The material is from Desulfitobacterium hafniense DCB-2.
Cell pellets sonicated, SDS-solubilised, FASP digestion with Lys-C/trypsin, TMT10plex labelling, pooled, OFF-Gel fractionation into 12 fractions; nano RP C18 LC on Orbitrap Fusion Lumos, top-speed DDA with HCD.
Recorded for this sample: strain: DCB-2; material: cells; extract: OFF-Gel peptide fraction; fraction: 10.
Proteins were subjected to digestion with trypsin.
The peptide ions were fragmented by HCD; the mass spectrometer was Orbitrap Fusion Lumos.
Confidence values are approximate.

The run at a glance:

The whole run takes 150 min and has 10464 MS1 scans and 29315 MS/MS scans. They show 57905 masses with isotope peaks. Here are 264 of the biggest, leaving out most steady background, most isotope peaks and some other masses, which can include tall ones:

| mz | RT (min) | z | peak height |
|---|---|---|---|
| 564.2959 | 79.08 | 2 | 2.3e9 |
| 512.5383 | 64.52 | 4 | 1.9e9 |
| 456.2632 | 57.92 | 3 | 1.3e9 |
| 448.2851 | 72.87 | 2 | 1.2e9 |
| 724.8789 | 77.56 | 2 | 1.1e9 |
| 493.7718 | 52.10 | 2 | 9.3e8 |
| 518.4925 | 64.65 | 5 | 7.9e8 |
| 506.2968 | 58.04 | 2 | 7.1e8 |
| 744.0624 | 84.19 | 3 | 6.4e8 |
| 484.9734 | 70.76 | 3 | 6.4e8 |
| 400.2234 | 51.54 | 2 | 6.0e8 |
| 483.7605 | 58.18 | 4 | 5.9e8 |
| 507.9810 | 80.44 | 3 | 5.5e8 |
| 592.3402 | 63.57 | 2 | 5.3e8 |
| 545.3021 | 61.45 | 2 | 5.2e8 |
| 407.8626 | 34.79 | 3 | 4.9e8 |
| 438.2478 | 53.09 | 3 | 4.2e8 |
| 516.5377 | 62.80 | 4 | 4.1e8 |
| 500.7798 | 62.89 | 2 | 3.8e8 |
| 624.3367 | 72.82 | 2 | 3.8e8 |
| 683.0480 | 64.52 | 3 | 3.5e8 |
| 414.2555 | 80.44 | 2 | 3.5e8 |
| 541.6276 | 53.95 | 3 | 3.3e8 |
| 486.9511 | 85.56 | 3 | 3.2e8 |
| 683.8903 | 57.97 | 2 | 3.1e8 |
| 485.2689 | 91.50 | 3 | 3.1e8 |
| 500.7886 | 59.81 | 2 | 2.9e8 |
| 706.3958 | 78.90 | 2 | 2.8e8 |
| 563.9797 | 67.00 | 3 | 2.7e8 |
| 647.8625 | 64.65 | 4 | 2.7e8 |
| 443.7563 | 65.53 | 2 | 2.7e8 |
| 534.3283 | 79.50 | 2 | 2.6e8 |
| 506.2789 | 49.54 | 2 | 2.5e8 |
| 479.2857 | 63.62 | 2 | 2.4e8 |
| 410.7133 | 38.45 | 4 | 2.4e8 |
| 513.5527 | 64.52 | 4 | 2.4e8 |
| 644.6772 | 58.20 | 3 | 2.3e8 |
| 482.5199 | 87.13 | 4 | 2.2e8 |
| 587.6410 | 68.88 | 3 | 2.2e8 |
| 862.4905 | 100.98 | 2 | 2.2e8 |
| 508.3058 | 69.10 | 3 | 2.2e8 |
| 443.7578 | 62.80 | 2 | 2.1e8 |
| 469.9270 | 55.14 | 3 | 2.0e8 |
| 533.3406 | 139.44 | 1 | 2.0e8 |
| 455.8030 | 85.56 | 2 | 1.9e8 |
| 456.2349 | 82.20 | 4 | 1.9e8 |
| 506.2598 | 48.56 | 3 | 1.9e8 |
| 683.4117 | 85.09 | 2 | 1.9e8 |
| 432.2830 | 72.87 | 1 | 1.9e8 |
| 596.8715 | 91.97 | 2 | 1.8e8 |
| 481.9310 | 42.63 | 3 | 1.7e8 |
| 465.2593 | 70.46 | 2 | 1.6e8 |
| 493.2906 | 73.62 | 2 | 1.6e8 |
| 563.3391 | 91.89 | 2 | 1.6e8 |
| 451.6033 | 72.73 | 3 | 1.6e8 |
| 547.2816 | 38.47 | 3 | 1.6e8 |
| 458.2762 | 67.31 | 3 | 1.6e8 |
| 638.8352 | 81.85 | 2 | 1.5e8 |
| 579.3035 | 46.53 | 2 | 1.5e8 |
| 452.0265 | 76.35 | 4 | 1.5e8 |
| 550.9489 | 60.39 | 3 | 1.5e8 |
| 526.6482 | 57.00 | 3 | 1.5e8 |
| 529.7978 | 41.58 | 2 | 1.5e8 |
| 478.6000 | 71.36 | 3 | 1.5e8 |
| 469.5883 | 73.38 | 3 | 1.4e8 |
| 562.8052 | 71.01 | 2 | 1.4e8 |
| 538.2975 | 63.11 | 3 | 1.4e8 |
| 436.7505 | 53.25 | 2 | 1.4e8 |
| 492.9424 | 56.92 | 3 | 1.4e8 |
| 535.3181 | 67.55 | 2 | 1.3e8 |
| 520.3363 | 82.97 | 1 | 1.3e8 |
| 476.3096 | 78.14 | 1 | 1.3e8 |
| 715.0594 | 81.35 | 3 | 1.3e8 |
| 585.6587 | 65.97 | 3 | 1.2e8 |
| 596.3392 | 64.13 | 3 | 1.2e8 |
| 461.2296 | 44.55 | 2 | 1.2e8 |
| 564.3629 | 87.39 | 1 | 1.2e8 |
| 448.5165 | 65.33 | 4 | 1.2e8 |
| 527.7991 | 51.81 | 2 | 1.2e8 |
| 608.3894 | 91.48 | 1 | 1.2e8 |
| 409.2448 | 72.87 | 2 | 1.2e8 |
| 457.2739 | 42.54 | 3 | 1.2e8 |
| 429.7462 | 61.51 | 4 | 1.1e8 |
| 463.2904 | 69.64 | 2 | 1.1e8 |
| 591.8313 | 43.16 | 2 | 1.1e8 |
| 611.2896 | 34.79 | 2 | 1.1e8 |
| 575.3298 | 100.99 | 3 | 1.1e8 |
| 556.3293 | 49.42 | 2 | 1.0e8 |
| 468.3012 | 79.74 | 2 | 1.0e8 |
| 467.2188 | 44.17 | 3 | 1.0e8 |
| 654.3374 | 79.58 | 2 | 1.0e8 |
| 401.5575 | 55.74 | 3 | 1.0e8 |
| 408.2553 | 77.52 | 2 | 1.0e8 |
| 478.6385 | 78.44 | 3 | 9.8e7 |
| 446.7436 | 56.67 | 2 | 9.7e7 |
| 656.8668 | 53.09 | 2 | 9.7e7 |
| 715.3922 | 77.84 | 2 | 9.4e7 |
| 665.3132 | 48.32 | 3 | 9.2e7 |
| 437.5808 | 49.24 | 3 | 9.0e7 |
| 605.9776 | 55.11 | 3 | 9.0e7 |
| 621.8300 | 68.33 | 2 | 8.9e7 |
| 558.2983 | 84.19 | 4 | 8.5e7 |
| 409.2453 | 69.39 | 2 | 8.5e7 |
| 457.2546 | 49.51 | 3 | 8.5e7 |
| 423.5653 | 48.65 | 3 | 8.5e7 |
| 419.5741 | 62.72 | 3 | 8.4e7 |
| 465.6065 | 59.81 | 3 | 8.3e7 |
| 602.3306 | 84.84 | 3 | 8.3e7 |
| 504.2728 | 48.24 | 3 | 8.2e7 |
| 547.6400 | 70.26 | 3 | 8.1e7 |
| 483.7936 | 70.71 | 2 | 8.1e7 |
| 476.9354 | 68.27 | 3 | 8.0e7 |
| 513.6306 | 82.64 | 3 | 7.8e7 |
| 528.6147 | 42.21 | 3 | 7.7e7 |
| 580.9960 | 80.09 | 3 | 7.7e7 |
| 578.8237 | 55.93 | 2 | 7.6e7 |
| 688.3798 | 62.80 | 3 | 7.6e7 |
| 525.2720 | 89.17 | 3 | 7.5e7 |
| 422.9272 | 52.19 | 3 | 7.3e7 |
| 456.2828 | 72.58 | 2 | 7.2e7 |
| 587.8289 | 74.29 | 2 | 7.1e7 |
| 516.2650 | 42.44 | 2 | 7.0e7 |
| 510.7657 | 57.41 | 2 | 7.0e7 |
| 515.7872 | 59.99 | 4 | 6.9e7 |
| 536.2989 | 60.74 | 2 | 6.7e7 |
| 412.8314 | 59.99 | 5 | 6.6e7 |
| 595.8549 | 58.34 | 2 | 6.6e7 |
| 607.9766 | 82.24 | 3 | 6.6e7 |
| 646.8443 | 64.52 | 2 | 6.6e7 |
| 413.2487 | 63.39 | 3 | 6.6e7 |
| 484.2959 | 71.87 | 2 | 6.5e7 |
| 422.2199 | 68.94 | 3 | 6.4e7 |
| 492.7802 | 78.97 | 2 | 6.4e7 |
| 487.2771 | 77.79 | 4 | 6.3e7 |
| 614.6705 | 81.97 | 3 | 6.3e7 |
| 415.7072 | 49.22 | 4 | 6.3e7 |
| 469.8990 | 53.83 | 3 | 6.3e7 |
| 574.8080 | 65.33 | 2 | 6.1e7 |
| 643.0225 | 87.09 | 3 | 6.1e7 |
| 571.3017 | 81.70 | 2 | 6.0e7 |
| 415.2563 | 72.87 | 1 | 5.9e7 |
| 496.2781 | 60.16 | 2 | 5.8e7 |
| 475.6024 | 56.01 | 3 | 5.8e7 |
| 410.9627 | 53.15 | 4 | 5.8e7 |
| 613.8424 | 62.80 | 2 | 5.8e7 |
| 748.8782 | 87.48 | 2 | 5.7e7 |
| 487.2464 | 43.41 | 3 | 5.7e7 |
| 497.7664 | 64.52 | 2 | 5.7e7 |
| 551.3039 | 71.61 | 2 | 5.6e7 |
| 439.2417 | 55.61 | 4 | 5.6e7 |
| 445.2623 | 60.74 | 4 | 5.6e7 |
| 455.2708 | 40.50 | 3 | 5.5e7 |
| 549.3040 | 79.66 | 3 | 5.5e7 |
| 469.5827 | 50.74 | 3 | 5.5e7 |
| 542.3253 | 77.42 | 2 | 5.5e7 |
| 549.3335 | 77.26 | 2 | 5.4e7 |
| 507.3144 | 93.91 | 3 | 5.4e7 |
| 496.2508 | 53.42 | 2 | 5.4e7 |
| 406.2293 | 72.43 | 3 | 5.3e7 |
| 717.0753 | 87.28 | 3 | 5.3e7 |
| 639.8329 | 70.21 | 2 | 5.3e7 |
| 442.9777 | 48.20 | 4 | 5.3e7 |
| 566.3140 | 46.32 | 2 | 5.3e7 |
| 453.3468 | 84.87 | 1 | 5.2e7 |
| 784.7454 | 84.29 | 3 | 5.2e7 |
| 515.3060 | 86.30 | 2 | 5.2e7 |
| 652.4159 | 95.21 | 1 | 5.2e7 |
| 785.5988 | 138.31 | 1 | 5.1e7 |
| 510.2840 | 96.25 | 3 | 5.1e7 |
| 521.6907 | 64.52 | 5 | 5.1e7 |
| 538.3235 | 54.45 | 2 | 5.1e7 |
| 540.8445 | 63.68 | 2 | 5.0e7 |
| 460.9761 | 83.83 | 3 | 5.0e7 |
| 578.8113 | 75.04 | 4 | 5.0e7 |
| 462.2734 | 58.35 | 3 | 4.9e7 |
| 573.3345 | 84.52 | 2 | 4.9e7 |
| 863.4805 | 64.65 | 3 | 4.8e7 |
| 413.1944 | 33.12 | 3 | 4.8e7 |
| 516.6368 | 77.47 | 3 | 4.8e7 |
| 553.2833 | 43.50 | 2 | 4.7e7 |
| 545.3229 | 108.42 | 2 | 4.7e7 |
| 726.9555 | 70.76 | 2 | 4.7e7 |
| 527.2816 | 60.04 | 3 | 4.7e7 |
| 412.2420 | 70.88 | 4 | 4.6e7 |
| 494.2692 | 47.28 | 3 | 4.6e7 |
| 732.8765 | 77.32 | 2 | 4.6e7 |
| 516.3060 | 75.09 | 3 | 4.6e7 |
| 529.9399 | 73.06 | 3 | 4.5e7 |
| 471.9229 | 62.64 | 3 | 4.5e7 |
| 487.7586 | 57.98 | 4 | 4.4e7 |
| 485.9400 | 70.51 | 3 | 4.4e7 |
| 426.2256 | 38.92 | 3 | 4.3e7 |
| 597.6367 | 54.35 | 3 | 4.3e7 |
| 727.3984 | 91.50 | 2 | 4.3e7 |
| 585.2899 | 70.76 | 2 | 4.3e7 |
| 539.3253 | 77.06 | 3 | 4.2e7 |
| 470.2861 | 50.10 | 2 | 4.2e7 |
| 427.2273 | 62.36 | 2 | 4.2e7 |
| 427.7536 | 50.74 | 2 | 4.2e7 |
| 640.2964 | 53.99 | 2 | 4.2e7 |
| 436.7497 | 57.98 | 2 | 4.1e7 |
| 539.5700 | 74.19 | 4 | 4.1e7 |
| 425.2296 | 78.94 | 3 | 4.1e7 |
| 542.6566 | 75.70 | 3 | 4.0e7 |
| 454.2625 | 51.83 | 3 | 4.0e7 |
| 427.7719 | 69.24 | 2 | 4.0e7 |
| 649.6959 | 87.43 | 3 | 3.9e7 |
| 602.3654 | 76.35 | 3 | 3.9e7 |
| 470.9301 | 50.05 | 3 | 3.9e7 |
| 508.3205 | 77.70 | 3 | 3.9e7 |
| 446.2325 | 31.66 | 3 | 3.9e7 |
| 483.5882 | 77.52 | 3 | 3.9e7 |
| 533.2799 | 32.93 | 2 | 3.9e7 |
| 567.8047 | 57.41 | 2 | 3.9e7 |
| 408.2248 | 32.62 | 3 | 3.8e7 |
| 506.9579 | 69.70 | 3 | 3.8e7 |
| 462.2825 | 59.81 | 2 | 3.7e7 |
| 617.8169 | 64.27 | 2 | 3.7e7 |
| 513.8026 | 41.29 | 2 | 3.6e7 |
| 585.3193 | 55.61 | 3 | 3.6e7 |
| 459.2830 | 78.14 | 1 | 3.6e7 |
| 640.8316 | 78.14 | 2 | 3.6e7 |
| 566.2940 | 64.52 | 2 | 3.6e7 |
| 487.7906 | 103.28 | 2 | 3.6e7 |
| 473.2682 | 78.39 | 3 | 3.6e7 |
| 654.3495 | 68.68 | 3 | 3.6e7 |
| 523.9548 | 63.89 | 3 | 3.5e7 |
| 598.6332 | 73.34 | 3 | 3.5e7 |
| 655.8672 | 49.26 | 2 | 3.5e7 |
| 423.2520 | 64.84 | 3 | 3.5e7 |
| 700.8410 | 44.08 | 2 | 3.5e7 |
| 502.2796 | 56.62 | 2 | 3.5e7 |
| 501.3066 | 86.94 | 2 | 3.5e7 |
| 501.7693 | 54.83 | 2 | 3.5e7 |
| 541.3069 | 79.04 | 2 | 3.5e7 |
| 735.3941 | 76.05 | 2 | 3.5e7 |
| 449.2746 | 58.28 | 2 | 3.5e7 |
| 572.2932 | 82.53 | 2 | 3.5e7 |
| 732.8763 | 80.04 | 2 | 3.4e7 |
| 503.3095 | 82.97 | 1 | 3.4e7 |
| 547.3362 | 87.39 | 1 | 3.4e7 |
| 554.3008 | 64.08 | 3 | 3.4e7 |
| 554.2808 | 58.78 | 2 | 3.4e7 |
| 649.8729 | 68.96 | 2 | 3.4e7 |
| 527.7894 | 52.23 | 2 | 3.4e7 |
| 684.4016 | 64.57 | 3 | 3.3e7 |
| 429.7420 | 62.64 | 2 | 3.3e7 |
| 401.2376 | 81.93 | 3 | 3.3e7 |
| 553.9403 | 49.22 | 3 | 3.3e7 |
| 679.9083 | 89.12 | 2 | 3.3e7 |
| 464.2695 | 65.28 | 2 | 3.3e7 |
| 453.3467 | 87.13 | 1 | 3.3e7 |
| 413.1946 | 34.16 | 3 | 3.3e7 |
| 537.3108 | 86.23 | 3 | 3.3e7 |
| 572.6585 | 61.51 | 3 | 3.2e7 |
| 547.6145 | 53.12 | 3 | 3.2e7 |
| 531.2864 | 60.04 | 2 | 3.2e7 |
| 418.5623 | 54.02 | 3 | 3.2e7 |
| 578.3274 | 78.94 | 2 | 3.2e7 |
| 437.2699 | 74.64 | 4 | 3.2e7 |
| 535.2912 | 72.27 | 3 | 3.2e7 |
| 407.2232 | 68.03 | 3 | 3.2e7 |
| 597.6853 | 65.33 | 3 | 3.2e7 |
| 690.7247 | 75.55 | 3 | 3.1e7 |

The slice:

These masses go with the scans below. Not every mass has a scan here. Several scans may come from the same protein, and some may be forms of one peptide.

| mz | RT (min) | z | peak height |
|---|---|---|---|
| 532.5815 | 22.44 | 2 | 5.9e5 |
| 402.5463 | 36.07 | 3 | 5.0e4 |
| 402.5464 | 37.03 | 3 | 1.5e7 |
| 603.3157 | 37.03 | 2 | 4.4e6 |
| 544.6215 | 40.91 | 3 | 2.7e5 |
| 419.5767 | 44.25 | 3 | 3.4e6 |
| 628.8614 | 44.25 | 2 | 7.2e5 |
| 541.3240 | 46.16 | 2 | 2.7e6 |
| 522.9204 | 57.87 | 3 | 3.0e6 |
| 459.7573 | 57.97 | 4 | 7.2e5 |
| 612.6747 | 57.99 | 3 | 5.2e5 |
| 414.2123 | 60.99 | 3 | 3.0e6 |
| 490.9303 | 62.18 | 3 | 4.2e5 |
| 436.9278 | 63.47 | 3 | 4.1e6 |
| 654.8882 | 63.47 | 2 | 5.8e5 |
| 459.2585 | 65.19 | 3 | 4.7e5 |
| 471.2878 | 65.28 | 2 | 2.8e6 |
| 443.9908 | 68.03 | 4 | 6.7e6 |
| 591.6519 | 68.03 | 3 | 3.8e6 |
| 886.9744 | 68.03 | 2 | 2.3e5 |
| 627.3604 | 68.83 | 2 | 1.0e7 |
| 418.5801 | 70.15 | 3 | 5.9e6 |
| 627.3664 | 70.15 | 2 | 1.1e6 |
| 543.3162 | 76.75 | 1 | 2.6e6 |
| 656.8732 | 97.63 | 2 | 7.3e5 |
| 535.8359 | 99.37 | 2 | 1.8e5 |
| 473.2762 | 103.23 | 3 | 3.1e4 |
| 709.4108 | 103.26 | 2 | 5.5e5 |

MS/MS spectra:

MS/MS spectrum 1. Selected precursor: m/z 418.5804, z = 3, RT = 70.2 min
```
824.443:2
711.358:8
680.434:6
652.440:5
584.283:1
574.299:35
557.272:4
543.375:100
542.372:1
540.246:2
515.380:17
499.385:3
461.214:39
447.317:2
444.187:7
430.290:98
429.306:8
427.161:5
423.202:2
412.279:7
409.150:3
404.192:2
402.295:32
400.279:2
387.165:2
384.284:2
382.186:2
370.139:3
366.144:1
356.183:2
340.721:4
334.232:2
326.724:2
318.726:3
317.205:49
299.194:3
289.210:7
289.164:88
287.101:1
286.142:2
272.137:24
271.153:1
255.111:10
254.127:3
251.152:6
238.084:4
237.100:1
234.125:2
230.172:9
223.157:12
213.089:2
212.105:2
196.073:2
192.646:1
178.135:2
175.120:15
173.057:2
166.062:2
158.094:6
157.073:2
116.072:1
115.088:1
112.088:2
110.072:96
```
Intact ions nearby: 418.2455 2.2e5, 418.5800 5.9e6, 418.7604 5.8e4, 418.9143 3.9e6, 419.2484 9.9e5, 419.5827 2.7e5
Fragment matches: 175.120 [y1], 289.164 [y2], 404.192 [y3], 461.214 [y4], 574.299 [y5], 711.358 [y6], 356.183 [y6++], 824.443 [y7], 317.205 [b1], 430.290 [b2], 543.375 [b3], 680.434 [b4], 340.721 [b4++], 158.094 [y1-NH3], 271.153 [y2-H2O], 272.137 [y2-NH3], 387.165 [y3-NH3], 444.187 [y4-NH3], 557.272 [y5-NH3], 412.279 [b2-H2O], 289.210 [a1], 402.295 [a2], 515.380 [a3], 652.440 [a4], 173.057 [GD internal], 223.157 [LH-CO internal], 251.152 [LH internal], 286.142 [IGD internal], 287.101 [GDN internal], 423.202 [HIGD internal], 110.072 [immonium H], 112.088 [immonium R-NH3], 230.172 [tag ion]
Candidate peptides:
1) (tmt)-SILHIGDNR (99%)
From: HAD superfamily hydrolase-like protein (Dhaf_4177, B8FTU3)

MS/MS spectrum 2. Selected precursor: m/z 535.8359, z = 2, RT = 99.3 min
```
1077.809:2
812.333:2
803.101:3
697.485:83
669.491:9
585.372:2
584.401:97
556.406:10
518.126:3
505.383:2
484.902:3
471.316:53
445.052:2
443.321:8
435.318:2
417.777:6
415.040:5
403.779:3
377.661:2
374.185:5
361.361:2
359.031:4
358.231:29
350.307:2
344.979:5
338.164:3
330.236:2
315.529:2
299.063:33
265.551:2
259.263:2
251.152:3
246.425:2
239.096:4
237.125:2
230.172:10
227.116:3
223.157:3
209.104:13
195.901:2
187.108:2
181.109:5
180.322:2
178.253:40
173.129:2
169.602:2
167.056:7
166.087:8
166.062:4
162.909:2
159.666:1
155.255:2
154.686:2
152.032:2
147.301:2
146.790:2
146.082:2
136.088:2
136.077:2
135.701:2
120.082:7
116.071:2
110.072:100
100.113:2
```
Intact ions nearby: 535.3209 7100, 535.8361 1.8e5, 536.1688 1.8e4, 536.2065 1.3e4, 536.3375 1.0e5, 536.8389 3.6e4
Fragment matches: 166.087 [y1], 237.125 [y2], 374.185 [y3], 358.231 [b1], 471.316 [b2], 584.401 [b3], 697.485 [b4], 417.777 [b5++], 330.236 [a1], 443.321 [a2], 556.406 [a3], 669.491 [a4], 181.109 [HA-CO internal], 209.104 [HA internal], 223.157 [LH-CO internal], 251.152 [LH internal], 110.072 [immonium H], 120.082 [immonium F], 230.172 [tag ion]
Candidate peptides:
1) (tmt)-QLLLHAF (95%)
From: HAD superfamily hydrolase-like protein (Dhaf_4177, B8FTU3)

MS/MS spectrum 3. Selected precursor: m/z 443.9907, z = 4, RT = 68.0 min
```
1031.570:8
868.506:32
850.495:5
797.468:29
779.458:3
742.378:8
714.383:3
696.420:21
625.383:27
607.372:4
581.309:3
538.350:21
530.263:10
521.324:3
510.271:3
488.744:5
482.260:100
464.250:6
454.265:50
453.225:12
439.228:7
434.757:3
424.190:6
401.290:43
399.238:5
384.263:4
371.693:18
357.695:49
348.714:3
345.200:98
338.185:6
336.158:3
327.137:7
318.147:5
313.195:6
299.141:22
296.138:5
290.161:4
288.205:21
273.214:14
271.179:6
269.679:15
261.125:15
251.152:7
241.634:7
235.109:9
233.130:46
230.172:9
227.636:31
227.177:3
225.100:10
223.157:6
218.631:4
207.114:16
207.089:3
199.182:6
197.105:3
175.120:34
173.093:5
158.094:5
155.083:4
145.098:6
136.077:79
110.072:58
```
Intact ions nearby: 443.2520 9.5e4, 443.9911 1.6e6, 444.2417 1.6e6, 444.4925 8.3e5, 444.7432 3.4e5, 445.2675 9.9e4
Fragment matches: 175.120 [y1], 288.205 [y2], 401.290 [y3], 538.350 [y4], 269.679 [y4++], 625.383 [y5], 313.195 [y5++], 696.420 [y6], 348.714 [y6++], 797.468 [y7], 399.238 [y7++], 868.506 [y8], 434.757 [y8++], 1031.570 [y9], 345.200 [b1], 482.260 [b2], 241.634 [b2++], 290.161 [b3++], 742.378 [b4], 371.693 [b4++], 453.225 [b5++], 488.744 [b6++], 158.094 [y1-NH3], 271.179 [y2-NH3], 384.263 [y3-NH3], 521.324 [y4-NH3], 607.372 [y5-H2O], 779.458 [y7-H2O], 850.495 [y8-H2O], 464.250 [b2-H2O], 530.263 [b7-H2O++], 454.265 [a2], 714.383 [a4], 145.098 [AT-CO internal], 155.083 [AT-H2O internal], 173.093 [AT internal], 197.105 [SH-CO internal], 199.182 [LL-CO internal], 207.089 [SH-H2O internal], 207.114 [YA-CO internal], 223.157 [HL-CO internal], 225.100 [SH internal], 227.177 [LL internal], 233.130 [PY-CO internal], 235.109 [YA internal], 251.152 [HL internal], 261.125 [PY internal], 296.138 [ASH internal], 299.141 [YY-CO internal], 318.147 [YAT-H2O internal], 327.137 [YY internal], 336.158 [YAT internal], 338.185 [SHL internal], 424.190 [PYY internal], 110.072 [immonium H], 136.077 [immonium Y], 230.172 [tag ion]
Candidate peptides:
1) (tmt)-DHPYYATASHLLR (99%)
From: Phosphoribulokinase/uridine kinase (Dhaf_3054, B8G016)

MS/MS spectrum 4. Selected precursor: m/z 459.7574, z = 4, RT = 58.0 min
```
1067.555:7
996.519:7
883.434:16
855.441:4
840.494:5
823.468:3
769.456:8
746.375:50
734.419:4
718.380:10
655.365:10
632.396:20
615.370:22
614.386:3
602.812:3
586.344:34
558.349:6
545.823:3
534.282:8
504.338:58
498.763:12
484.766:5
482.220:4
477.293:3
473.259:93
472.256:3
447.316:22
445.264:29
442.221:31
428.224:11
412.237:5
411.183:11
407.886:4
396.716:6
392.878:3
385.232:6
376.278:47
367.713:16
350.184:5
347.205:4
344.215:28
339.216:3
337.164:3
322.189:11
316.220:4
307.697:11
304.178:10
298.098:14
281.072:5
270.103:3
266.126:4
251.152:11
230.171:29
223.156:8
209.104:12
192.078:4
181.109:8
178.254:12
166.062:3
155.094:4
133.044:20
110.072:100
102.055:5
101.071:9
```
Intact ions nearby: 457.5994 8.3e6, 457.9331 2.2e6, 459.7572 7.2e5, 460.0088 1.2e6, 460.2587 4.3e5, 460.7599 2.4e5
Fragment matches: 376.278 [y1], 447.316 [y2], 504.338 [y3], 632.396 [y4], 769.456 [y5], 385.232 [y5++], 840.494 [y6], 477.293 [y7++], 545.823 [y8++], 344.215 [b1], 473.259 [b2], 586.344 [b3], 746.375 [b4], 883.434 [b5], 442.221 [b5++], 996.519 [b6], 498.763 [b6++], 1067.555 [b7], 534.282 [b7++], 602.812 [b8++], 614.386 [y4-H2O], 615.370 [y4-NH3], 823.468 [y6-NH3], 412.237 [y6-NH3++], 316.220 [a1], 445.264 [a2], 558.349 [a3], 718.380 [a4], 855.441 [a5], 181.109 [AH-CO internal], 209.104 [AH internal], 223.156 [HL-CO internal], 251.152 [HL internal], 266.126 [HQ internal], 270.103 [C(cam)H-CO internal], 298.098 [C(cam)H internal], 322.189 [HLA internal], 337.164 [AHQ internal], 411.183 [IC(cam)H internal], 482.220 [C(cam)HLA internal], 101.071 [immonium Q], 102.055 [immonium E], 110.072 [immonium H], 133.044 [immonium C(cam)], 230.171 [tag ion]
Candidate peptides:
1) (tmt)-NEIC(cam)HLAHQGAK(tmt) (99%)
From: Aspartokinase (Dhaf_3659, B8FQY9)

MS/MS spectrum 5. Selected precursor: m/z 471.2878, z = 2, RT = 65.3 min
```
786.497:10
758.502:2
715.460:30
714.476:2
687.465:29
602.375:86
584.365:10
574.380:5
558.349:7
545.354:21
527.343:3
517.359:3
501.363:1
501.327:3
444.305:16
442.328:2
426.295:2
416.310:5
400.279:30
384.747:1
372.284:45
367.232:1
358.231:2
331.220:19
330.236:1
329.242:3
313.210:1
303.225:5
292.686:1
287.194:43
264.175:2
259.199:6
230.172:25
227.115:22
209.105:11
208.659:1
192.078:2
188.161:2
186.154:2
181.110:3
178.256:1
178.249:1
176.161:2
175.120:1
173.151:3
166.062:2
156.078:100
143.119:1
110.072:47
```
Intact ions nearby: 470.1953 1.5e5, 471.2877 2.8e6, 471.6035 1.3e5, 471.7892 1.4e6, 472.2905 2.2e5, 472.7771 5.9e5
Fragment matches: 156.078 [y1], 227.115 [y2], 331.220 [b1], 444.305 [b2], 545.354 [b3], 602.375 [b4], 715.460 [b5], 786.497 [b6], 209.105 [y2-H2O], 426.295 [b2-H2O], 527.343 [b3-H2O], 584.365 [b4-H2O], 303.225 [a1], 416.310 [a2], 517.359 [a3], 574.380 [a4], 687.465 [a5], 758.502 [a6], 110.072 [immonium H], 230.172 [tag ion]
Candidate peptides:
1) (tmt)-TITGIAH (99%)
From: Aspartokinase (Dhaf_3659, B8FQY9)

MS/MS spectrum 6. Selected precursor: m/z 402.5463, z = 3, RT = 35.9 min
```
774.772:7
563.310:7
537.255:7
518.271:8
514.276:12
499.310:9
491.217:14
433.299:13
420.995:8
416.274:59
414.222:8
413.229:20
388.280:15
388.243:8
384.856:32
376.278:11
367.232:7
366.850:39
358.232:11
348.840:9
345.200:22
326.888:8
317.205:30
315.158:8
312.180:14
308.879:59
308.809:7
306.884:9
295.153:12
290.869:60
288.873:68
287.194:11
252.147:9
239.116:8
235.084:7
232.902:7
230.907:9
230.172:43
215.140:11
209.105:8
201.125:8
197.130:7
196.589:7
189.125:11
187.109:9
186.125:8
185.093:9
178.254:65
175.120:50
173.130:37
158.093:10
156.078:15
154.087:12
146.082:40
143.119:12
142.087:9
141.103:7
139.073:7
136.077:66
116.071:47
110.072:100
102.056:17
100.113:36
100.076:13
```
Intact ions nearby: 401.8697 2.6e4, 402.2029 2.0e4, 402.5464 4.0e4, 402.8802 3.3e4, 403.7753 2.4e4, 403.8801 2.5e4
Fragment matches: 175.120 [y1], 312.180 [y2], 413.229 [y3], 514.276 [y4], 317.205 [b1], 416.274 [b2], 563.310 [b3], 158.093 [y1-NH3], 295.153 [y2-NH3], 499.310 [b3-CH4SO], 388.280 [a2], 102.056 [immonium E], 110.072 [immonium H], 230.172 [tag ion]
Candidate peptides:
1) (tmt)-SVM(ox)ETTHR (99%)
From: Phosphoribulokinase/uridine kinase (Dhaf_3054, B8G016)

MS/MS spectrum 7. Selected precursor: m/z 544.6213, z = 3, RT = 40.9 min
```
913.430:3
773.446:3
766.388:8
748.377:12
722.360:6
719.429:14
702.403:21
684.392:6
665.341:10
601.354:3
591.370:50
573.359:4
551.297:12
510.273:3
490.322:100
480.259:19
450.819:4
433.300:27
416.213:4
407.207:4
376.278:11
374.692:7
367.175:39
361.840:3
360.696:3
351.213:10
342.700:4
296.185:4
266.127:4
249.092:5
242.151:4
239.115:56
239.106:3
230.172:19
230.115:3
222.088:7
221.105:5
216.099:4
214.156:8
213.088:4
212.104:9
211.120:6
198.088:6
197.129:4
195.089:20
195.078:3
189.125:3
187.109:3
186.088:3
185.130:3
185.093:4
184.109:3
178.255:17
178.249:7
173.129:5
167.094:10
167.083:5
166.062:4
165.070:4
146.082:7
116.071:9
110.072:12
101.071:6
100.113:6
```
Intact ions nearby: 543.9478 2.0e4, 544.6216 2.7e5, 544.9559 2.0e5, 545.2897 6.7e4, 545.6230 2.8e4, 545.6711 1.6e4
Fragment matches: 376.278 [y1], 433.300 [y2], 490.322 [y3], 591.370 [y4], 296.185 [y4++], 719.429 [y5], 239.115 [b2], 367.175 [b3], 480.259 [b4], 551.297 [b5], 665.341 [b6], 766.388 [b7], 913.430 [b8], 573.359 [y4-H2O], 702.403 [y5-NH3], 351.213 [y5-H2O++], 221.105 [b2-H2O], 748.377 [b7-H2O], 374.692 [b7-H2O++], 211.120 [a2], 185.130 [IA internal], 186.088 [AN internal], 198.088 [NT-H2O internal], 212.104 [QT-H2O internal], 214.156 [QI-CO internal], 216.099 [NT internal], 230.115 [QT internal], 242.151 [QI internal], 249.092 [TM(ox) internal], 266.127 [HQ internal], 101.071 [immonium Q], 110.072 [immonium H], 230.172 [tag ion]
Candidate peptides:
1) THQIANTM(ox)QTGGK(tmt) (99%)
From: Twitching motility protein (Dhaf_3527, B8FQ84)

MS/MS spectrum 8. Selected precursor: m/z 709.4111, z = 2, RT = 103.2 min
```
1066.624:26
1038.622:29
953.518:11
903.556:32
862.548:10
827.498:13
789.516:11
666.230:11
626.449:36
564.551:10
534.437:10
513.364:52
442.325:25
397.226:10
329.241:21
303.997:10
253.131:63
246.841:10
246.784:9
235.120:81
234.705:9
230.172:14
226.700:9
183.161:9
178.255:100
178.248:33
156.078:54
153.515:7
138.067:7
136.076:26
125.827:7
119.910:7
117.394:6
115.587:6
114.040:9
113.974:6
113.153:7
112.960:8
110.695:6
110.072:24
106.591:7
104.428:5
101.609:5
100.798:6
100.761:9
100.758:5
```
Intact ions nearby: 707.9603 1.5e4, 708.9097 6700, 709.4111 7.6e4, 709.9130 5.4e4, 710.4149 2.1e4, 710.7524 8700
Fragment matches: 156.078 [y1], 253.131 [y2], 329.241 [b1], 442.325 [b2], 513.364 [b3], 626.449 [b4], 789.516 [b5], 903.556 [b7], 1066.624 [b8], 138.067 [y1-H2O], 235.120 [y2-H2O], 1038.622 [a8], 110.072 [immonium H], 136.076 [immonium Y], 230.172 [tag ion]
Candidate peptides:
1) (tmt)-VLALYGGYVPH (99%)
From: Molybdopterin oxidoreductase (Dhaf_1950, B8FR75)

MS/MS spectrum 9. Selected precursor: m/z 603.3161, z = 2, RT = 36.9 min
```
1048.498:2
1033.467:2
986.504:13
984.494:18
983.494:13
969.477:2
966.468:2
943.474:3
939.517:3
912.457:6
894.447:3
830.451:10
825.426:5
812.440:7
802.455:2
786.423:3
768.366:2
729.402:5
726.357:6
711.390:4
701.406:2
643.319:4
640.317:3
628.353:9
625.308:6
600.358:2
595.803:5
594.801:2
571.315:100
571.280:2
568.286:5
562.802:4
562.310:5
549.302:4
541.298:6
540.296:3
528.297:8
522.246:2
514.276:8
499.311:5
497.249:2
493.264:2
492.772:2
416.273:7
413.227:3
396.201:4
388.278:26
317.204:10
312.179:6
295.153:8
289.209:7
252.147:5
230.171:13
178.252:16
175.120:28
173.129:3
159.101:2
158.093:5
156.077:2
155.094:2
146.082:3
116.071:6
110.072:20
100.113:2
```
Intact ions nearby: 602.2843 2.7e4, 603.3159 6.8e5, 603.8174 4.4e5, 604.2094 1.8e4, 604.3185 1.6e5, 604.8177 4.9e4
The same neutral mass as scan 6, in a different charge state. Recurring here: that scan's b1, b2, y1, y2, y3 and y4.
Fragment matches: 175.120 [y1], 312.179 [y2], 413.227 [y3], 514.276 [y4], 643.319 [y5], 317.204 [b1], 416.273 [b2], 894.447 [b6], 158.093 [y1-NH3], 295.153 [y2-NH3], 396.201 [y3-NH3], 497.249 [y4-NH3], 625.308 [y5-H2O], 726.357 [y6-CH4SO], 825.426 [y7-CH4SO], 499.311 [b3-CH4SO], 628.353 [b4-CH4SO], 729.402 [b5-CH4SO], 830.451 [b6-CH4SO], 289.209 [a1], 388.278 [a2], 571.315 [precursor-CH4SO++], 594.801 [precursor-NH3++], 110.072 [immonium H], 230.171 [tag ion]
Candidate peptides:
1) (tmt)-SVM(ox)ETTHR (99%)
From: Phosphoribulokinase/uridine kinase (Dhaf_3054, B8G016)

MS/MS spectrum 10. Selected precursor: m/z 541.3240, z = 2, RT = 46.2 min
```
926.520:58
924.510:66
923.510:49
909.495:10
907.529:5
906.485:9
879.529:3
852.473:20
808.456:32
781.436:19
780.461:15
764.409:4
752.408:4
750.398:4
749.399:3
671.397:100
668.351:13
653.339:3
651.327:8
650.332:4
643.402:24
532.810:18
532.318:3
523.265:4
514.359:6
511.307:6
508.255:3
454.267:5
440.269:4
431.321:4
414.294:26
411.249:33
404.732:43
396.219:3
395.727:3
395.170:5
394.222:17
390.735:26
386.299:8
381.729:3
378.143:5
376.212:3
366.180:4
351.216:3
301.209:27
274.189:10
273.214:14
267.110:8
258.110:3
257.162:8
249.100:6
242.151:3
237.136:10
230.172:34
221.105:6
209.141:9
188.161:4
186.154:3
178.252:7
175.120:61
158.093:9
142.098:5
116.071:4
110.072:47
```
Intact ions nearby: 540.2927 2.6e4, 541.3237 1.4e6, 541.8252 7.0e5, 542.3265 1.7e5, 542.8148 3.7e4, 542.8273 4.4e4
Fragment matches: 175.120 [y1], 274.189 [y2], 411.249 [y3], 668.351 [y5], 781.436 [y6], 301.209 [b1], 414.294 [b2], 671.397 [b4], 808.456 [b5], 404.732 [b5++], 907.529 [b6], 454.267 [b6++], 158.093 [y1-NH3], 257.162 [y2-NH3], 394.222 [y3-NH3], 523.265 [y4-NH3], 651.327 [y5-NH3], 764.409 [y6-NH3], 395.727 [b5-H2O++], 396.219 [b5-NH3++], 273.214 [a1], 386.299 [a2], 514.359 [a3], 643.402 [a4], 780.461 [a5], 879.529 [a6], 532.318 [precursor-H2O++], 532.810 [precursor-NH3++], 209.141 [HV-CO internal], 237.136 [HV internal], 242.151 [IQ internal], 249.100 [EH-H2O internal], 258.110 [QE internal], 267.110 [EH internal], 366.180 [EHV internal], 395.170 [QEH internal], 508.255 [IQEH internal], 110.072 [immonium H], 230.172 [tag ion]
Candidate peptides:
1) (tmt)-AIQEHVR (95%)
From: Twitching motility protein (Dhaf_3527, B8FQ84)

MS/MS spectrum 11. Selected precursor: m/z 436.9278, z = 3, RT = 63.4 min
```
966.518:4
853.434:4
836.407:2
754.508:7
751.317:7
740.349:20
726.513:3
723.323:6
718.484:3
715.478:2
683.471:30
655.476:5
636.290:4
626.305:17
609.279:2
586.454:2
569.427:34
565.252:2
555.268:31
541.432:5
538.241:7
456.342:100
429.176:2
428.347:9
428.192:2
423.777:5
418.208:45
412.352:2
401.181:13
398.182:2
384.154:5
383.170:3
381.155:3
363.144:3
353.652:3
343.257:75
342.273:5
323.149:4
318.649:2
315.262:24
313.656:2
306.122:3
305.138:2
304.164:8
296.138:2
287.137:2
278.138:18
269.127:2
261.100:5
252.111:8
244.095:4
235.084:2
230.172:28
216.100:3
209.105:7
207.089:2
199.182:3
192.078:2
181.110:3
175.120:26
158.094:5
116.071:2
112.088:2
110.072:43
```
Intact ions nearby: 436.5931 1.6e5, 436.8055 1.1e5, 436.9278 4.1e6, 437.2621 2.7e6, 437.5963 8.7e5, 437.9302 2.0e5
Fragment matches: 175.120 [y1], 304.164 [y2], 418.208 [y3], 555.268 [y4], 278.138 [y4++], 626.305 [y5], 313.656 [y5++], 740.349 [y6], 853.434 [y7], 966.518 [y8], 343.257 [b1], 456.342 [b2], 569.427 [b3], 683.471 [b4], 754.508 [b5], 158.094 [y1-NH3], 287.137 [y2-NH3], 401.181 [y3-NH3], 538.241 [y4-NH3], 609.279 [y5-NH3], 723.323 [y6-NH3], 836.407 [y7-NH3], 315.262 [a1], 428.347 [a2], 541.432 [a3], 655.476 [a4], 726.513 [a5], 181.110 [AH-CO internal], 209.105 [AH internal], 216.100 [NE-CO internal], 244.095 [NE internal], 252.111 [HN internal], 323.149 [NAH internal], 363.144 [HNE-H2O internal], 381.155 [HNE internal], 110.072 [immonium H], 112.088 [immonium R-NH3], 230.172 [tag ion]
Candidate peptides:
1) (tmt)-ILINAHNER (99%)
From: HAD superfamily hydrolase-like protein (Dhaf_4177, B8FTU3)

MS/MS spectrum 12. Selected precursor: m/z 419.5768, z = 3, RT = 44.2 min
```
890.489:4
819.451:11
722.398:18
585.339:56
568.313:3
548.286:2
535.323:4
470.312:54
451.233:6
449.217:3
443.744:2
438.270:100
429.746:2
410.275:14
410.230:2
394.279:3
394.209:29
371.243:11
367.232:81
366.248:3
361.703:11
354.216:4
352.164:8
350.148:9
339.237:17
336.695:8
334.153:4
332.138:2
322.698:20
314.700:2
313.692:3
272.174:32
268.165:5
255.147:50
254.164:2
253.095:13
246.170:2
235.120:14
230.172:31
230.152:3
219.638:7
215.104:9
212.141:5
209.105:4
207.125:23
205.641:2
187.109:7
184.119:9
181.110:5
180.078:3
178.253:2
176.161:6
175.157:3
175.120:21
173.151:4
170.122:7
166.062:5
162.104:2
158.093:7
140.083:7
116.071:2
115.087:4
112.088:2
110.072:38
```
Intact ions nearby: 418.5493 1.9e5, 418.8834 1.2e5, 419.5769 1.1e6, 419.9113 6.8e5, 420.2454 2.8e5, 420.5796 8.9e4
Fragment matches: 175.120 [y1], 272.174 [y2], 371.243 [y3], 470.312 [y4], 585.339 [y5], 722.398 [y6], 361.703 [y6++], 819.451 [y7], 410.230 [y7++], 890.489 [y8], 367.232 [b1], 184.119 [b1++], 438.270 [b2], 219.638 [b2++], 535.323 [b3], 268.165 [b3++], 336.695 [b4++], 394.209 [b5++], 443.744 [b6++], 158.093 [y1-NH3], 254.164 [y2-H2O], 255.147 [y2-NH3], 354.216 [y3-NH3], 568.313 [y5-NH3], 339.237 [a1], 410.275 [a2], 187.109 [DV-CO internal], 207.125 [PH-CO internal], 215.104 [DV internal], 235.120 [PH internal], 253.095 [HD internal], 350.148 [PHD internal], 352.164 [HDV internal], 449.217 [PHDV internal], 451.233 [HDVV internal], 548.286 [PHDVV internal], 110.072 [immonium H], 112.088 [immonium R-NH3], 230.172 [tag ion]
Candidate peptides:
1) (tmt)-HAPHDVVPR (99%)
From: ATPase (Dhaf_3692, B8FR21)

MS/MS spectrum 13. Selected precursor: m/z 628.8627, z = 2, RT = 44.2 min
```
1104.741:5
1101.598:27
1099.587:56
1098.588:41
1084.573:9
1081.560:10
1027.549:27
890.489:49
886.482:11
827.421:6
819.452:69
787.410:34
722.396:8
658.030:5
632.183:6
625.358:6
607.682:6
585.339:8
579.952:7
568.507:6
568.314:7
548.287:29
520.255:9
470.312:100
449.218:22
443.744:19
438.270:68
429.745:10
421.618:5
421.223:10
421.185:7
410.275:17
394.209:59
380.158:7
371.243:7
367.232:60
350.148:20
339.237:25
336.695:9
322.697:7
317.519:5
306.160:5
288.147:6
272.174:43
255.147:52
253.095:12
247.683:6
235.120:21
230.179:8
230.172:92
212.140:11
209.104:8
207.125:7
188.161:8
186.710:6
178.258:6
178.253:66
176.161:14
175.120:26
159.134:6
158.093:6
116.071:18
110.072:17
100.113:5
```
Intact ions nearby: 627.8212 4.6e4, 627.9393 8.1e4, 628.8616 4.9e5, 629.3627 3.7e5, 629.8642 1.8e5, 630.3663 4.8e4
Same neutral mass as scan 12, in a different charge state and at about the same time. The peaks in common include scan 12's y1, y2, y3, y4, y5, y6, y7 and y8.
Fragment matches: 175.120 [y1], 272.174 [y2], 371.243 [y3], 470.312 [y4], 585.339 [y5], 722.396 [y6], 819.452 [y7], 890.489 [y8], 367.232 [b1], 438.270 [b2], 336.695 [b4++], 787.410 [b5], 394.209 [b5++], 886.482 [b6], 443.744 [b6++], 158.093 [y1-NH3], 255.147 [y2-NH3], 568.314 [y5-NH3], 339.237 [a1], 410.275 [a2], 207.125 [PH-CO internal], 235.120 [PH internal], 253.095 [HD internal], 306.160 [APH internal], 350.148 [PHD internal], 421.185 [APHD internal], 449.218 [PHDV internal], 548.287 [PHDVV internal], 110.072 [immonium H], 230.172 [tag ion]
Candidate peptides:
1) (tmt)-HAPHDVVPR (99%)
From: ATPase (Dhaf_3692, B8FR21)

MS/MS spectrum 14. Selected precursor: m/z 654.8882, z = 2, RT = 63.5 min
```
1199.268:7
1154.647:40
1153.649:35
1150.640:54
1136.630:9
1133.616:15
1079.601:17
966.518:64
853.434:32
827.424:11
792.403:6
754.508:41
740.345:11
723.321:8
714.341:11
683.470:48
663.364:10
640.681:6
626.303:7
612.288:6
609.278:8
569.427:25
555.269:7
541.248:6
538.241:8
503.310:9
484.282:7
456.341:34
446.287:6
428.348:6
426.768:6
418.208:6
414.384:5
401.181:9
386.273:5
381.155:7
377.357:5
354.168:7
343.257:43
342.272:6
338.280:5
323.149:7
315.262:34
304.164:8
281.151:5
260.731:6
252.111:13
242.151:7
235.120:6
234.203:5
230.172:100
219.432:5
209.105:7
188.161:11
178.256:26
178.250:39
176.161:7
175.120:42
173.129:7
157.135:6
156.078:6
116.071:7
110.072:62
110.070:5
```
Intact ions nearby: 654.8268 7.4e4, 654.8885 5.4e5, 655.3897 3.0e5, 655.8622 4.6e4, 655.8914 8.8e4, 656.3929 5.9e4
The same neutral mass as scan 11, at another charge and at about the same time. Recurring here: scan 11's y1, y2, y3, y4, y5, y6, y7 and y8.
Fragment matches: 175.120 [y1], 304.164 [y2], 418.208 [y3], 555.269 [y4], 626.303 [y5], 740.345 [y6], 853.434 [y7], 966.518 [y8], 343.257 [b1], 456.341 [b2], 569.427 [b3], 683.470 [b4], 754.508 [b5], 446.287 [b6++], 503.310 [b7++], 401.181 [y3-NH3], 538.241 [y4-NH3], 609.278 [y5-NH3], 723.321 [y6-NH3], 315.262 [a1], 428.348 [a2], 209.105 [AH internal], 252.111 [HN internal], 323.149 [NAH internal], 381.155 [HNE internal], 110.072 [immonium H], 230.172 [tag ion]
Candidate peptides:
1) (tmt)-ILINAHNER (99%)
From: HAD superfamily hydrolase-like protein (Dhaf_4177, B8FTU3)

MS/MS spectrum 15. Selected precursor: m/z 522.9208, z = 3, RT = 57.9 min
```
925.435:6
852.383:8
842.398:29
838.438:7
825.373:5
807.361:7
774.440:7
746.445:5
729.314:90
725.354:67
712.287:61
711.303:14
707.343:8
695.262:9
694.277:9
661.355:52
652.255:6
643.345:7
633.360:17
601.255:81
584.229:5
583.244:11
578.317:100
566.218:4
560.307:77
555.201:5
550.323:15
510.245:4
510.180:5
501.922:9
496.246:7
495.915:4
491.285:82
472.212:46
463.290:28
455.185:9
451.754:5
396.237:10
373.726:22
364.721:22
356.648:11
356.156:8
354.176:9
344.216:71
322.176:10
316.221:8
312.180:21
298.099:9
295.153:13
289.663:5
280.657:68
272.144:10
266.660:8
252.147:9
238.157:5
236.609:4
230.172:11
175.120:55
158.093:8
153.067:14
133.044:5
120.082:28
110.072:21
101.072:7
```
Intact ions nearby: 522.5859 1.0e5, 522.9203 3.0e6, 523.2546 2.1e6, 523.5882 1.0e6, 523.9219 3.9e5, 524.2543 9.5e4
Fragment matches: 175.120 [y1], 312.180 [y2], 472.212 [y3], 236.609 [y3++], 601.255 [y4], 729.314 [y5], 842.398 [y6], 344.216 [b1], 491.285 [b2], 578.317 [b3], 725.354 [b4], 838.438 [b5], 158.093 [y1-NH3], 295.153 [y2-NH3], 455.185 [y3-NH3], 583.244 [y4-H2O], 584.229 [y4-NH3], 711.303 [y5-H2O], 712.287 [y5-NH3], 356.156 [y5-H2O++], 356.648 [y5-NH3++], 825.373 [y6-NH3], 925.435 [y7-CH4SO], 560.307 [b3-H2O], 661.355 [b4-CH4SO], 707.343 [b4-H2O], 774.440 [b5-CH4SO], 316.221 [a1], 463.290 [a2], 550.323 [a3], 298.099 [C(cam)H internal], 555.201 [QEC(cam)H internal], 101.072 [immonium Q], 110.072 [immonium H], 120.082 [immonium F], 133.044 [immonium C(cam)], 230.172 [tag ion]
Candidate peptides:
1) (tmt)-NFSM(ox)IQEC(cam)HR (99%)
From: HAD superfamily hydrolase-like protein (Dhaf_4177, B8FTU3)

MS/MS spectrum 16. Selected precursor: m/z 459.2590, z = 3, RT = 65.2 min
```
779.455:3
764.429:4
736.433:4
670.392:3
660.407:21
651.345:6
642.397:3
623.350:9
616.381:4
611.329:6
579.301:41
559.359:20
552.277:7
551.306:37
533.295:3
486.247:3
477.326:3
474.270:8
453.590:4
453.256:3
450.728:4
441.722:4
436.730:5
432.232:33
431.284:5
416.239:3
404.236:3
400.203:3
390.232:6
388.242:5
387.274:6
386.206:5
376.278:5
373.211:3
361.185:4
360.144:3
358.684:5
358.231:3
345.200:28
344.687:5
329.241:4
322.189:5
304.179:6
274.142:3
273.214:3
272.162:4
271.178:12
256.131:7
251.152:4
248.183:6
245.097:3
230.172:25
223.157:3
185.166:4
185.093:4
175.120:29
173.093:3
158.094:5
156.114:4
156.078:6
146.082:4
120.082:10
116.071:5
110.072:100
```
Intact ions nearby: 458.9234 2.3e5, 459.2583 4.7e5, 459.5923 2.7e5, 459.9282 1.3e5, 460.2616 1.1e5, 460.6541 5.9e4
Fragment matches: 175.120 [y1], 387.274 [y3], 559.359 [y5], 660.407 [y6], 345.200 [b1], 432.232 [b2], 579.301 [b3], 358.684 [b4++], 158.094 [y1-NH3], 271.178 [y2-NH3], 642.397 [y6-H2O], 779.455 [y7-H2O], 390.232 [y7-H2O++], 400.203 [b5-H2O++], 450.728 [b6-H2O++], 486.247 [b7-H2O++], 404.236 [a2], 551.306 [a3], 453.256 [precursor-H2O+++], 173.093 [TA internal], 256.131 [TTA-H2O internal], 272.162 [TAV internal], 274.142 [TTA internal], 373.211 [TTAV internal], 110.072 [immonium H], 120.082 [immonium F], 230.172 [tag ion], 453.590 [precursor-H2O+++ isotope]
Candidate peptides:
1) (tmt)-N(deam)SFHTTAVIR (99%)
From: Pyruvate phosphate dikinase PEP/pyruvate-binding (Dhaf_1046, B8FZN2)

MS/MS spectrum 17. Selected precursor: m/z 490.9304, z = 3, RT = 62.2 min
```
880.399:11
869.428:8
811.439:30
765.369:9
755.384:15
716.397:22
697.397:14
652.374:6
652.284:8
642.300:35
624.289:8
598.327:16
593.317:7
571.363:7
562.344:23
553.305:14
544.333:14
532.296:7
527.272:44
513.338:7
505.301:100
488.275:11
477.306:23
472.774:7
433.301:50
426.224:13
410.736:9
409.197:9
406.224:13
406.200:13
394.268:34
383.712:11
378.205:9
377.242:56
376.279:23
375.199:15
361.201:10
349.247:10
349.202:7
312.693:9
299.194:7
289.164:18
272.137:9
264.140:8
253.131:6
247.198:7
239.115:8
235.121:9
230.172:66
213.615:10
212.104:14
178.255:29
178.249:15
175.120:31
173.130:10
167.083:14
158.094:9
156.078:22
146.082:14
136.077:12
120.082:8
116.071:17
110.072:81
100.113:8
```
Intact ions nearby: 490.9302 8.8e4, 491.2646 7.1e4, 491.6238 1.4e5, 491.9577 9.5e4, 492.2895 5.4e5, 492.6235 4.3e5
Fragment matches: 175.120 [y1], 289.164 [y2], 426.224 [y3], 213.615 [y3++], 527.272 [y4], 264.140 [y4++], 642.300 [y5], 755.384 [y6], 869.428 [y7], 377.242 [b1], 505.301 [b2], 716.397 [b4], 158.094 [y1-NH3], 272.137 [y2-NH3], 409.197 [y3-NH3], 624.289 [y5-H2O], 488.275 [b2-NH3], 349.247 [a1], 477.306 [a2], 212.104 [PN internal], 239.115 [TH internal], 110.072 [immonium H], 120.082 [immonium F], 230.172 [tag ion]
Candidate peptides:
1) (tmt)-FQPNIDTHNR (99%)
From: Phosphoribulokinase/uridine kinase (Dhaf_3054, B8G016)

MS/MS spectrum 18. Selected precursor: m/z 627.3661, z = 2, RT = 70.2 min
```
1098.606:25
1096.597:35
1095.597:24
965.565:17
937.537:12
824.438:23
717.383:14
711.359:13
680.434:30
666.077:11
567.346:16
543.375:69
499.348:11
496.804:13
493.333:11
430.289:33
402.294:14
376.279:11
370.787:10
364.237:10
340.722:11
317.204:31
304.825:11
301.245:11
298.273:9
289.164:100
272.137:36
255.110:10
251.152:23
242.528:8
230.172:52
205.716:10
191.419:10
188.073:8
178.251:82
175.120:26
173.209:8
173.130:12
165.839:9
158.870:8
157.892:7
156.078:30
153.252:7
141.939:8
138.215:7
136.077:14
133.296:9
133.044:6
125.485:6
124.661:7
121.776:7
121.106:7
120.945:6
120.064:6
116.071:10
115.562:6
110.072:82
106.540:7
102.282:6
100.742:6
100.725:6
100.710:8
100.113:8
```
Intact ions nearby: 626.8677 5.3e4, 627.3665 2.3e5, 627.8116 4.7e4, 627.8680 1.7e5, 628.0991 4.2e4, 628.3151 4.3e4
The same neutral mass as scan 1, in a different charge state and at about the same time. Recurring here: scan 1's b2, b3, b4, b4++, y1, y2, y6 and y7.
Fragment matches: 175.120 [y1], 289.164 [y2], 711.359 [y6], 824.438 [y7], 937.537 [y8], 317.204 [b1], 430.289 [b2], 543.375 [b3], 680.434 [b4], 340.722 [b4++], 965.565 [b7], 272.137 [y2-NH3], 402.294 [a2], 251.152 [LH internal], 364.237 [ILH internal], 110.072 [immonium H], 230.172 [tag ion]
Candidate peptides:
1) (tmt)-SILHIGDNR (99%)
From: HAD superfamily hydrolase-like protein (Dhaf_4177, B8FTU3)

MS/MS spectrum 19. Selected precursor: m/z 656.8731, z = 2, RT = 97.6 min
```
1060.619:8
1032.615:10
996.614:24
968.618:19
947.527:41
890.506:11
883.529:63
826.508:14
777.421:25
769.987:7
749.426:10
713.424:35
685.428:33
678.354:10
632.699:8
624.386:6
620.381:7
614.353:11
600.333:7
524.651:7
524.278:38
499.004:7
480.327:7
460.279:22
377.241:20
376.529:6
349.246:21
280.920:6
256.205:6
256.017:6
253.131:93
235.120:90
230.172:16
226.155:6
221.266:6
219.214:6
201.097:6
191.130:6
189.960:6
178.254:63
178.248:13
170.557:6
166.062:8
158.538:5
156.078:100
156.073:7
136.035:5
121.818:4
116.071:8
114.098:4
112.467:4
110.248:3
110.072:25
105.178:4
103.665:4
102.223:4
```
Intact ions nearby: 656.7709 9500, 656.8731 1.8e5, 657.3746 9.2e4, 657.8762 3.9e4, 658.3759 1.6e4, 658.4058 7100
Fragment matches: 156.078 [y1], 253.131 [y2], 377.241 [b1], 524.278 [b2], 678.354 [b4], 777.421 [b5], 890.506 [b6], 947.527 [b7], 1060.619 [b8], 235.120 [y2-H2O], 460.279 [b2-CH4SO], 614.353 [b4-CH4SO], 713.424 [b5-CH4SO], 826.508 [b6-CH4SO], 883.529 [b7-CH4SO], 996.614 [b8-CH4SO], 349.246 [a1], 749.426 [a5], 1032.615 [a8], 110.072 [immonium H], 230.172 [tag ion]
Candidate peptides:
1) (tmt)-FM(ox)PGVIGLPH (99%)
From: Molybdopterin oxidoreductase (Dhaf_1950, B8FR75)

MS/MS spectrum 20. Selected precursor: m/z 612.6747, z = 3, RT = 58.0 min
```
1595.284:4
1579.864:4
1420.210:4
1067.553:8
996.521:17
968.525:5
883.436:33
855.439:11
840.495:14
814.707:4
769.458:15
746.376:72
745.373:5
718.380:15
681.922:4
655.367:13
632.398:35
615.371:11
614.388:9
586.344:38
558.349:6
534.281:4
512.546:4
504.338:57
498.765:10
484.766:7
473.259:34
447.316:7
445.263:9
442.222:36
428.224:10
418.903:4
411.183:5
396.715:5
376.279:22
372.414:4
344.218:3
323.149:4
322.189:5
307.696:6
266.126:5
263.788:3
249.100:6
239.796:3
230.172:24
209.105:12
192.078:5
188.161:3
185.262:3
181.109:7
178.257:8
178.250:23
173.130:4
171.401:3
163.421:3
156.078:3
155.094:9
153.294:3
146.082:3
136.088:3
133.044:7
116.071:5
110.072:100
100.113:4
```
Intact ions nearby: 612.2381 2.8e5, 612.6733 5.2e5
The same neutral mass as scan 4, in a different charge state and at about the same time. Shared peaks include scan 4's b7, b7++, y1, y2, y3, y4, y5 and y6.
Fragment matches: 376.279 [y1], 447.316 [y2], 504.338 [y3], 632.398 [y4], 769.458 [y5], 840.495 [y6], 344.218 [b1], 473.259 [b2], 586.344 [b3], 746.376 [b4], 883.436 [b5], 442.222 [b5++], 996.521 [b6], 498.765 [b6++], 1067.553 [b7], 534.281 [b7++], 614.388 [y4-H2O], 615.371 [y4-NH3], 445.263 [a2], 558.349 [a3], 718.380 [a4], 855.439 [a5], 968.525 [a6], 181.109 [AH-CO internal], 209.105 [AH internal], 266.126 [HQ internal], 322.189 [HLA internal], 323.149 [HQG internal], 411.183 [IC(cam)H internal], 110.072 [immonium H], 133.044 [immonium C(cam)], 230.172 [tag ion]
Candidate peptides:
1) (tmt)-NEIC(cam)HLAHQGAK(tmt) (99%)
From: Aspartokinase (Dhaf_3659, B8FQY9)

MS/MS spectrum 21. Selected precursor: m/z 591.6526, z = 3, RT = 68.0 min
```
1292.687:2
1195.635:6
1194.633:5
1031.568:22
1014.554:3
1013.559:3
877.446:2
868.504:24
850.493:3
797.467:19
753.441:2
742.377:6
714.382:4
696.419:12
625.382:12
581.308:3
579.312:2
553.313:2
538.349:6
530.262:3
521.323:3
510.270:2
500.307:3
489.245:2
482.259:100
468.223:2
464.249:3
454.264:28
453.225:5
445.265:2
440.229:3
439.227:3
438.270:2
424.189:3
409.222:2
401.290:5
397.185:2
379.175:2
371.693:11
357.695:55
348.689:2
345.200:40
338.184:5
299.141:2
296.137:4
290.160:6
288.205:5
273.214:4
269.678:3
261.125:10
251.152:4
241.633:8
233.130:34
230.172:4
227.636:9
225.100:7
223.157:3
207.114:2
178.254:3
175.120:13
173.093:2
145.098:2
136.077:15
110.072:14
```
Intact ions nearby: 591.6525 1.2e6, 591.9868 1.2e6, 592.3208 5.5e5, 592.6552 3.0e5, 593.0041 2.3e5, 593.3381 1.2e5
Same neutral mass as scan 3, at another charge and at about the same time. Recurring here: scan 3's y3, y4, y4++, y5, y6, y7, y8 and y9.
Fragment matches: 175.120 [y1], 288.205 [y2], 401.290 [y3], 538.349 [y4], 269.678 [y4++], 625.382 [y5], 696.419 [y6], 797.467 [y7], 868.504 [y8], 1031.568 [y9], 1194.633 [y10], 345.200 [b1], 482.259 [b2], 241.633 [b2++], 579.312 [b3], 290.160 [b3++], 742.377 [b4], 371.693 [b4++], 453.225 [b5++], 521.323 [y4-NH3], 850.493 [y8-H2O], 1013.559 [y9-H2O], 464.249 [b2-H2O], 530.262 [b7-H2O++], 454.264 [a2], 714.382 [a4], 145.098 [AT-CO internal], 173.093 [AT internal], 223.157 [HL-CO internal], 225.100 [SH internal], 233.130 [PY-CO internal], 251.152 [HL internal], 261.125 [PY internal], 296.137 [ASH internal], 338.184 [SHL internal], 397.185 [TASH internal], 409.222 [ASHL internal], 424.189 [PYY internal], 110.072 [immonium H], 136.077 [immonium Y], 230.172 [tag ion], 1014.554 [y9-H2O isotope], 1195.635 [y10 isotope]
Candidate peptides:
1) (tmt)-DHPYYATASHLLR (99%)
From: Phosphoribulokinase/uridine kinase (Dhaf_3054, B8G016)

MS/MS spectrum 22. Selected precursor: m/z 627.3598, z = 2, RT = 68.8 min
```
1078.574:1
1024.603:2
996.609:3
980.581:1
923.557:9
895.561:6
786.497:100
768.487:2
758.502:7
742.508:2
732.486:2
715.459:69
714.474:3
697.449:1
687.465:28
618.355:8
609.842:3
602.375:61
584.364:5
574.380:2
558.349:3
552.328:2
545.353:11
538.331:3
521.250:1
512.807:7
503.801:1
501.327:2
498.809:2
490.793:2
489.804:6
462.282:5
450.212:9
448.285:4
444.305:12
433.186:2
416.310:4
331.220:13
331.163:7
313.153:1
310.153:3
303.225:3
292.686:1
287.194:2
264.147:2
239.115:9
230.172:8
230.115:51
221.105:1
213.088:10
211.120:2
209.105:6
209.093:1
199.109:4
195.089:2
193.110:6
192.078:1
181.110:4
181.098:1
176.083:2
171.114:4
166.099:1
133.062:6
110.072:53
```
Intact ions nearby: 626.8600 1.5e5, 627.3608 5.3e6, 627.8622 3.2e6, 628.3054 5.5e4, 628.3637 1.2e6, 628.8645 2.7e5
Relative to scan 5, this peptide measures about 312.14 Da heavier. Shared peaks include scan 5's b1, b2, b3, b4, b5 and b6.
Fragment matches: 133.062 [y1], 230.115 [y2], 331.163 [y3], 331.220 [b1], 444.305 [b2], 545.353 [b3], 602.375 [b4], 715.459 [b5], 786.497 [b6], 923.557 [b7], 462.282 [b7++], 1024.603 [b8], 512.807 [b8++], 213.088 [y2-NH3], 313.153 [y3-H2O], 450.212 [y4-H2O], 521.250 [y5-H2O], 584.364 [b4-H2O], 697.449 [b5-H2O], 768.487 [b6-H2O], 503.801 [b8-H2O++], 552.328 [b9-H2O++], 303.225 [a1], 416.310 [a2], 574.380 [a4], 687.465 [a5], 758.502 [a6], 895.561 [a7], 996.609 [a8], 618.355 [precursor-H2O++], 171.114 [GI internal], 181.098 [TP-H2O internal], 181.110 [AH-CO internal], 199.109 [TP internal], 209.105 [AH internal], 211.120 [HT-CO internal], 221.105 [HT-H2O internal], 239.115 [HT internal], 310.153 [AHT internal], 110.072 [immonium H], 230.172 [tag ion]
Candidate peptides:
1) (tmt)-TITGIAHTPN (99%)
From: Aspartokinase (Dhaf_3659, B8FQY9)

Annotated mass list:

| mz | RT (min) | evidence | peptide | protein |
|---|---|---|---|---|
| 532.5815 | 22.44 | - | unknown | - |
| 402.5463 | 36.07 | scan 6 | (tmt)-SVM(ox)ETTHR | Phosphoribulokinase/uridine kinase (B8G016) |
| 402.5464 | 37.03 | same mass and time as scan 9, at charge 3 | (tmt)-SVM(ox)ETTHR | Phosphoribulokinase/uridine kinase (B8G016) |
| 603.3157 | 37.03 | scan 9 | (tmt)-SVM(ox)ETTHR | Phosphoribulokinase/uridine kinase (B8G016) |
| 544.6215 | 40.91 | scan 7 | THQIANTM(ox)QTGGK(tmt) | Twitching motility protein (B8FQ84) |
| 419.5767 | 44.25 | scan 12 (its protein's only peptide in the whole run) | (tmt)-HAPHDVVPR | ATPase (B8FR21) (rests on one peptide) |
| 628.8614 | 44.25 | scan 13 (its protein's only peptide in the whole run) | (tmt)-HAPHDVVPR | ATPase (B8FR21) (rests on one peptide) |
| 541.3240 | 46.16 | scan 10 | (tmt)-AIQEHVR | Twitching motility protein (B8FQ84) |
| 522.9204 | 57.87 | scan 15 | (tmt)-NFSM(ox)IQEC(cam)HR | HAD superfamily hydrolase-like protein (B8FTU3) |
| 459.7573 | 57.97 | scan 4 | (tmt)-NEIC(cam)HLAHQGAK(tmt) | Aspartokinase (B8FQY9) |
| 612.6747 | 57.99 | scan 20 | (tmt)-NEIC(cam)HLAHQGAK(tmt) | Aspartokinase (B8FQY9) |
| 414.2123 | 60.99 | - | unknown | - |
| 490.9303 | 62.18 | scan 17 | (tmt)-FQPNIDTHNR | Phosphoribulokinase/uridine kinase (B8G016) |
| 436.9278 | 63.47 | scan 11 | (tmt)-ILINAHNER | HAD superfamily hydrolase-like protein (B8FTU3) |
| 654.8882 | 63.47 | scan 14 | (tmt)-ILINAHNER | HAD superfamily hydrolase-like protein (B8FTU3) |
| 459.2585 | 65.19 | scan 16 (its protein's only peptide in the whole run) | (tmt)-N(deam)SFHTTAVIR | Pyruvate phosphate dikinase PEP/pyruvate-binding (B8FZN2) (rests on one peptide) |
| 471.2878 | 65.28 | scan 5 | (tmt)-TITGIAH | Aspartokinase (B8FQY9) |
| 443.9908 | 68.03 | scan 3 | (tmt)-DHPYYATASHLLR | Phosphoribulokinase/uridine kinase (B8G016) |
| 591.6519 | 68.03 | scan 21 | (tmt)-DHPYYATASHLLR | Phosphoribulokinase/uridine kinase (B8G016) |
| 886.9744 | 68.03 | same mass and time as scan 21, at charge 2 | (tmt)-DHPYYATASHLLR | Phosphoribulokinase/uridine kinase (B8G016) |
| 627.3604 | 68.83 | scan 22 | (tmt)-TITGIAHTPN | Aspartokinase (B8FQY9) |
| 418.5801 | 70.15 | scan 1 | (tmt)-SILHIGDNR | HAD superfamily hydrolase-like protein (B8FTU3) |
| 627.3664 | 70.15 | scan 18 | (tmt)-SILHIGDNR | HAD superfamily hydrolase-like protein (B8FTU3) |
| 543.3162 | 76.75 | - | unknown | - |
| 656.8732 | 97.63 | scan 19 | (tmt)-FM(ox)PGVIGLPH | Molybdopterin oxidoreductase (B8FR75) |
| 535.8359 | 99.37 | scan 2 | (tmt)-QLLLHAF | HAD superfamily hydrolase-like protein (B8FTU3) |
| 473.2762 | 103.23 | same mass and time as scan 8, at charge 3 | (tmt)-VLALYGGYVPH | Molybdopterin oxidoreductase (B8FR75) |
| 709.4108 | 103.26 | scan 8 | (tmt)-VLALYGGYVPH | Molybdopterin oxidoreductase (B8FR75) |

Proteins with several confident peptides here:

- Scans 1, 2, 11, 14, 15 and 18: 4 peptides of HAD superfamily hydrolase-like protein (Dhaf_4177, B8FTU3). These scans cover residues 306-314, 482-488, 523-531 and 648-657 of its 719 residues.
- Scans 3, 6, 9, 17 and 21: 3 peptides of Phosphoribulokinase/uridine kinase (Dhaf_3054, B8G016). These scans cover residues 2-9, 336-345 and 422-434 of its 462 residues.
- Scans 4, 5, 20 and 22: 3 peptides of Aspartokinase (Dhaf_3659, B8FQY9). These scans cover residues 203-214 and 263-272 of its 409 residues.
- Scans 7 and 10: 2 peptides of Twitching motility protein (Dhaf_3527, B8FQ84). These scans cover residues 299-311 and 320-326 of its 344 residues.
- Scans 8 and 19: 2 peptides of Molybdopterin oxidoreductase (Dhaf_1950, B8FR75). These scans cover residues 175-185 and 788-797 of its 858 residues.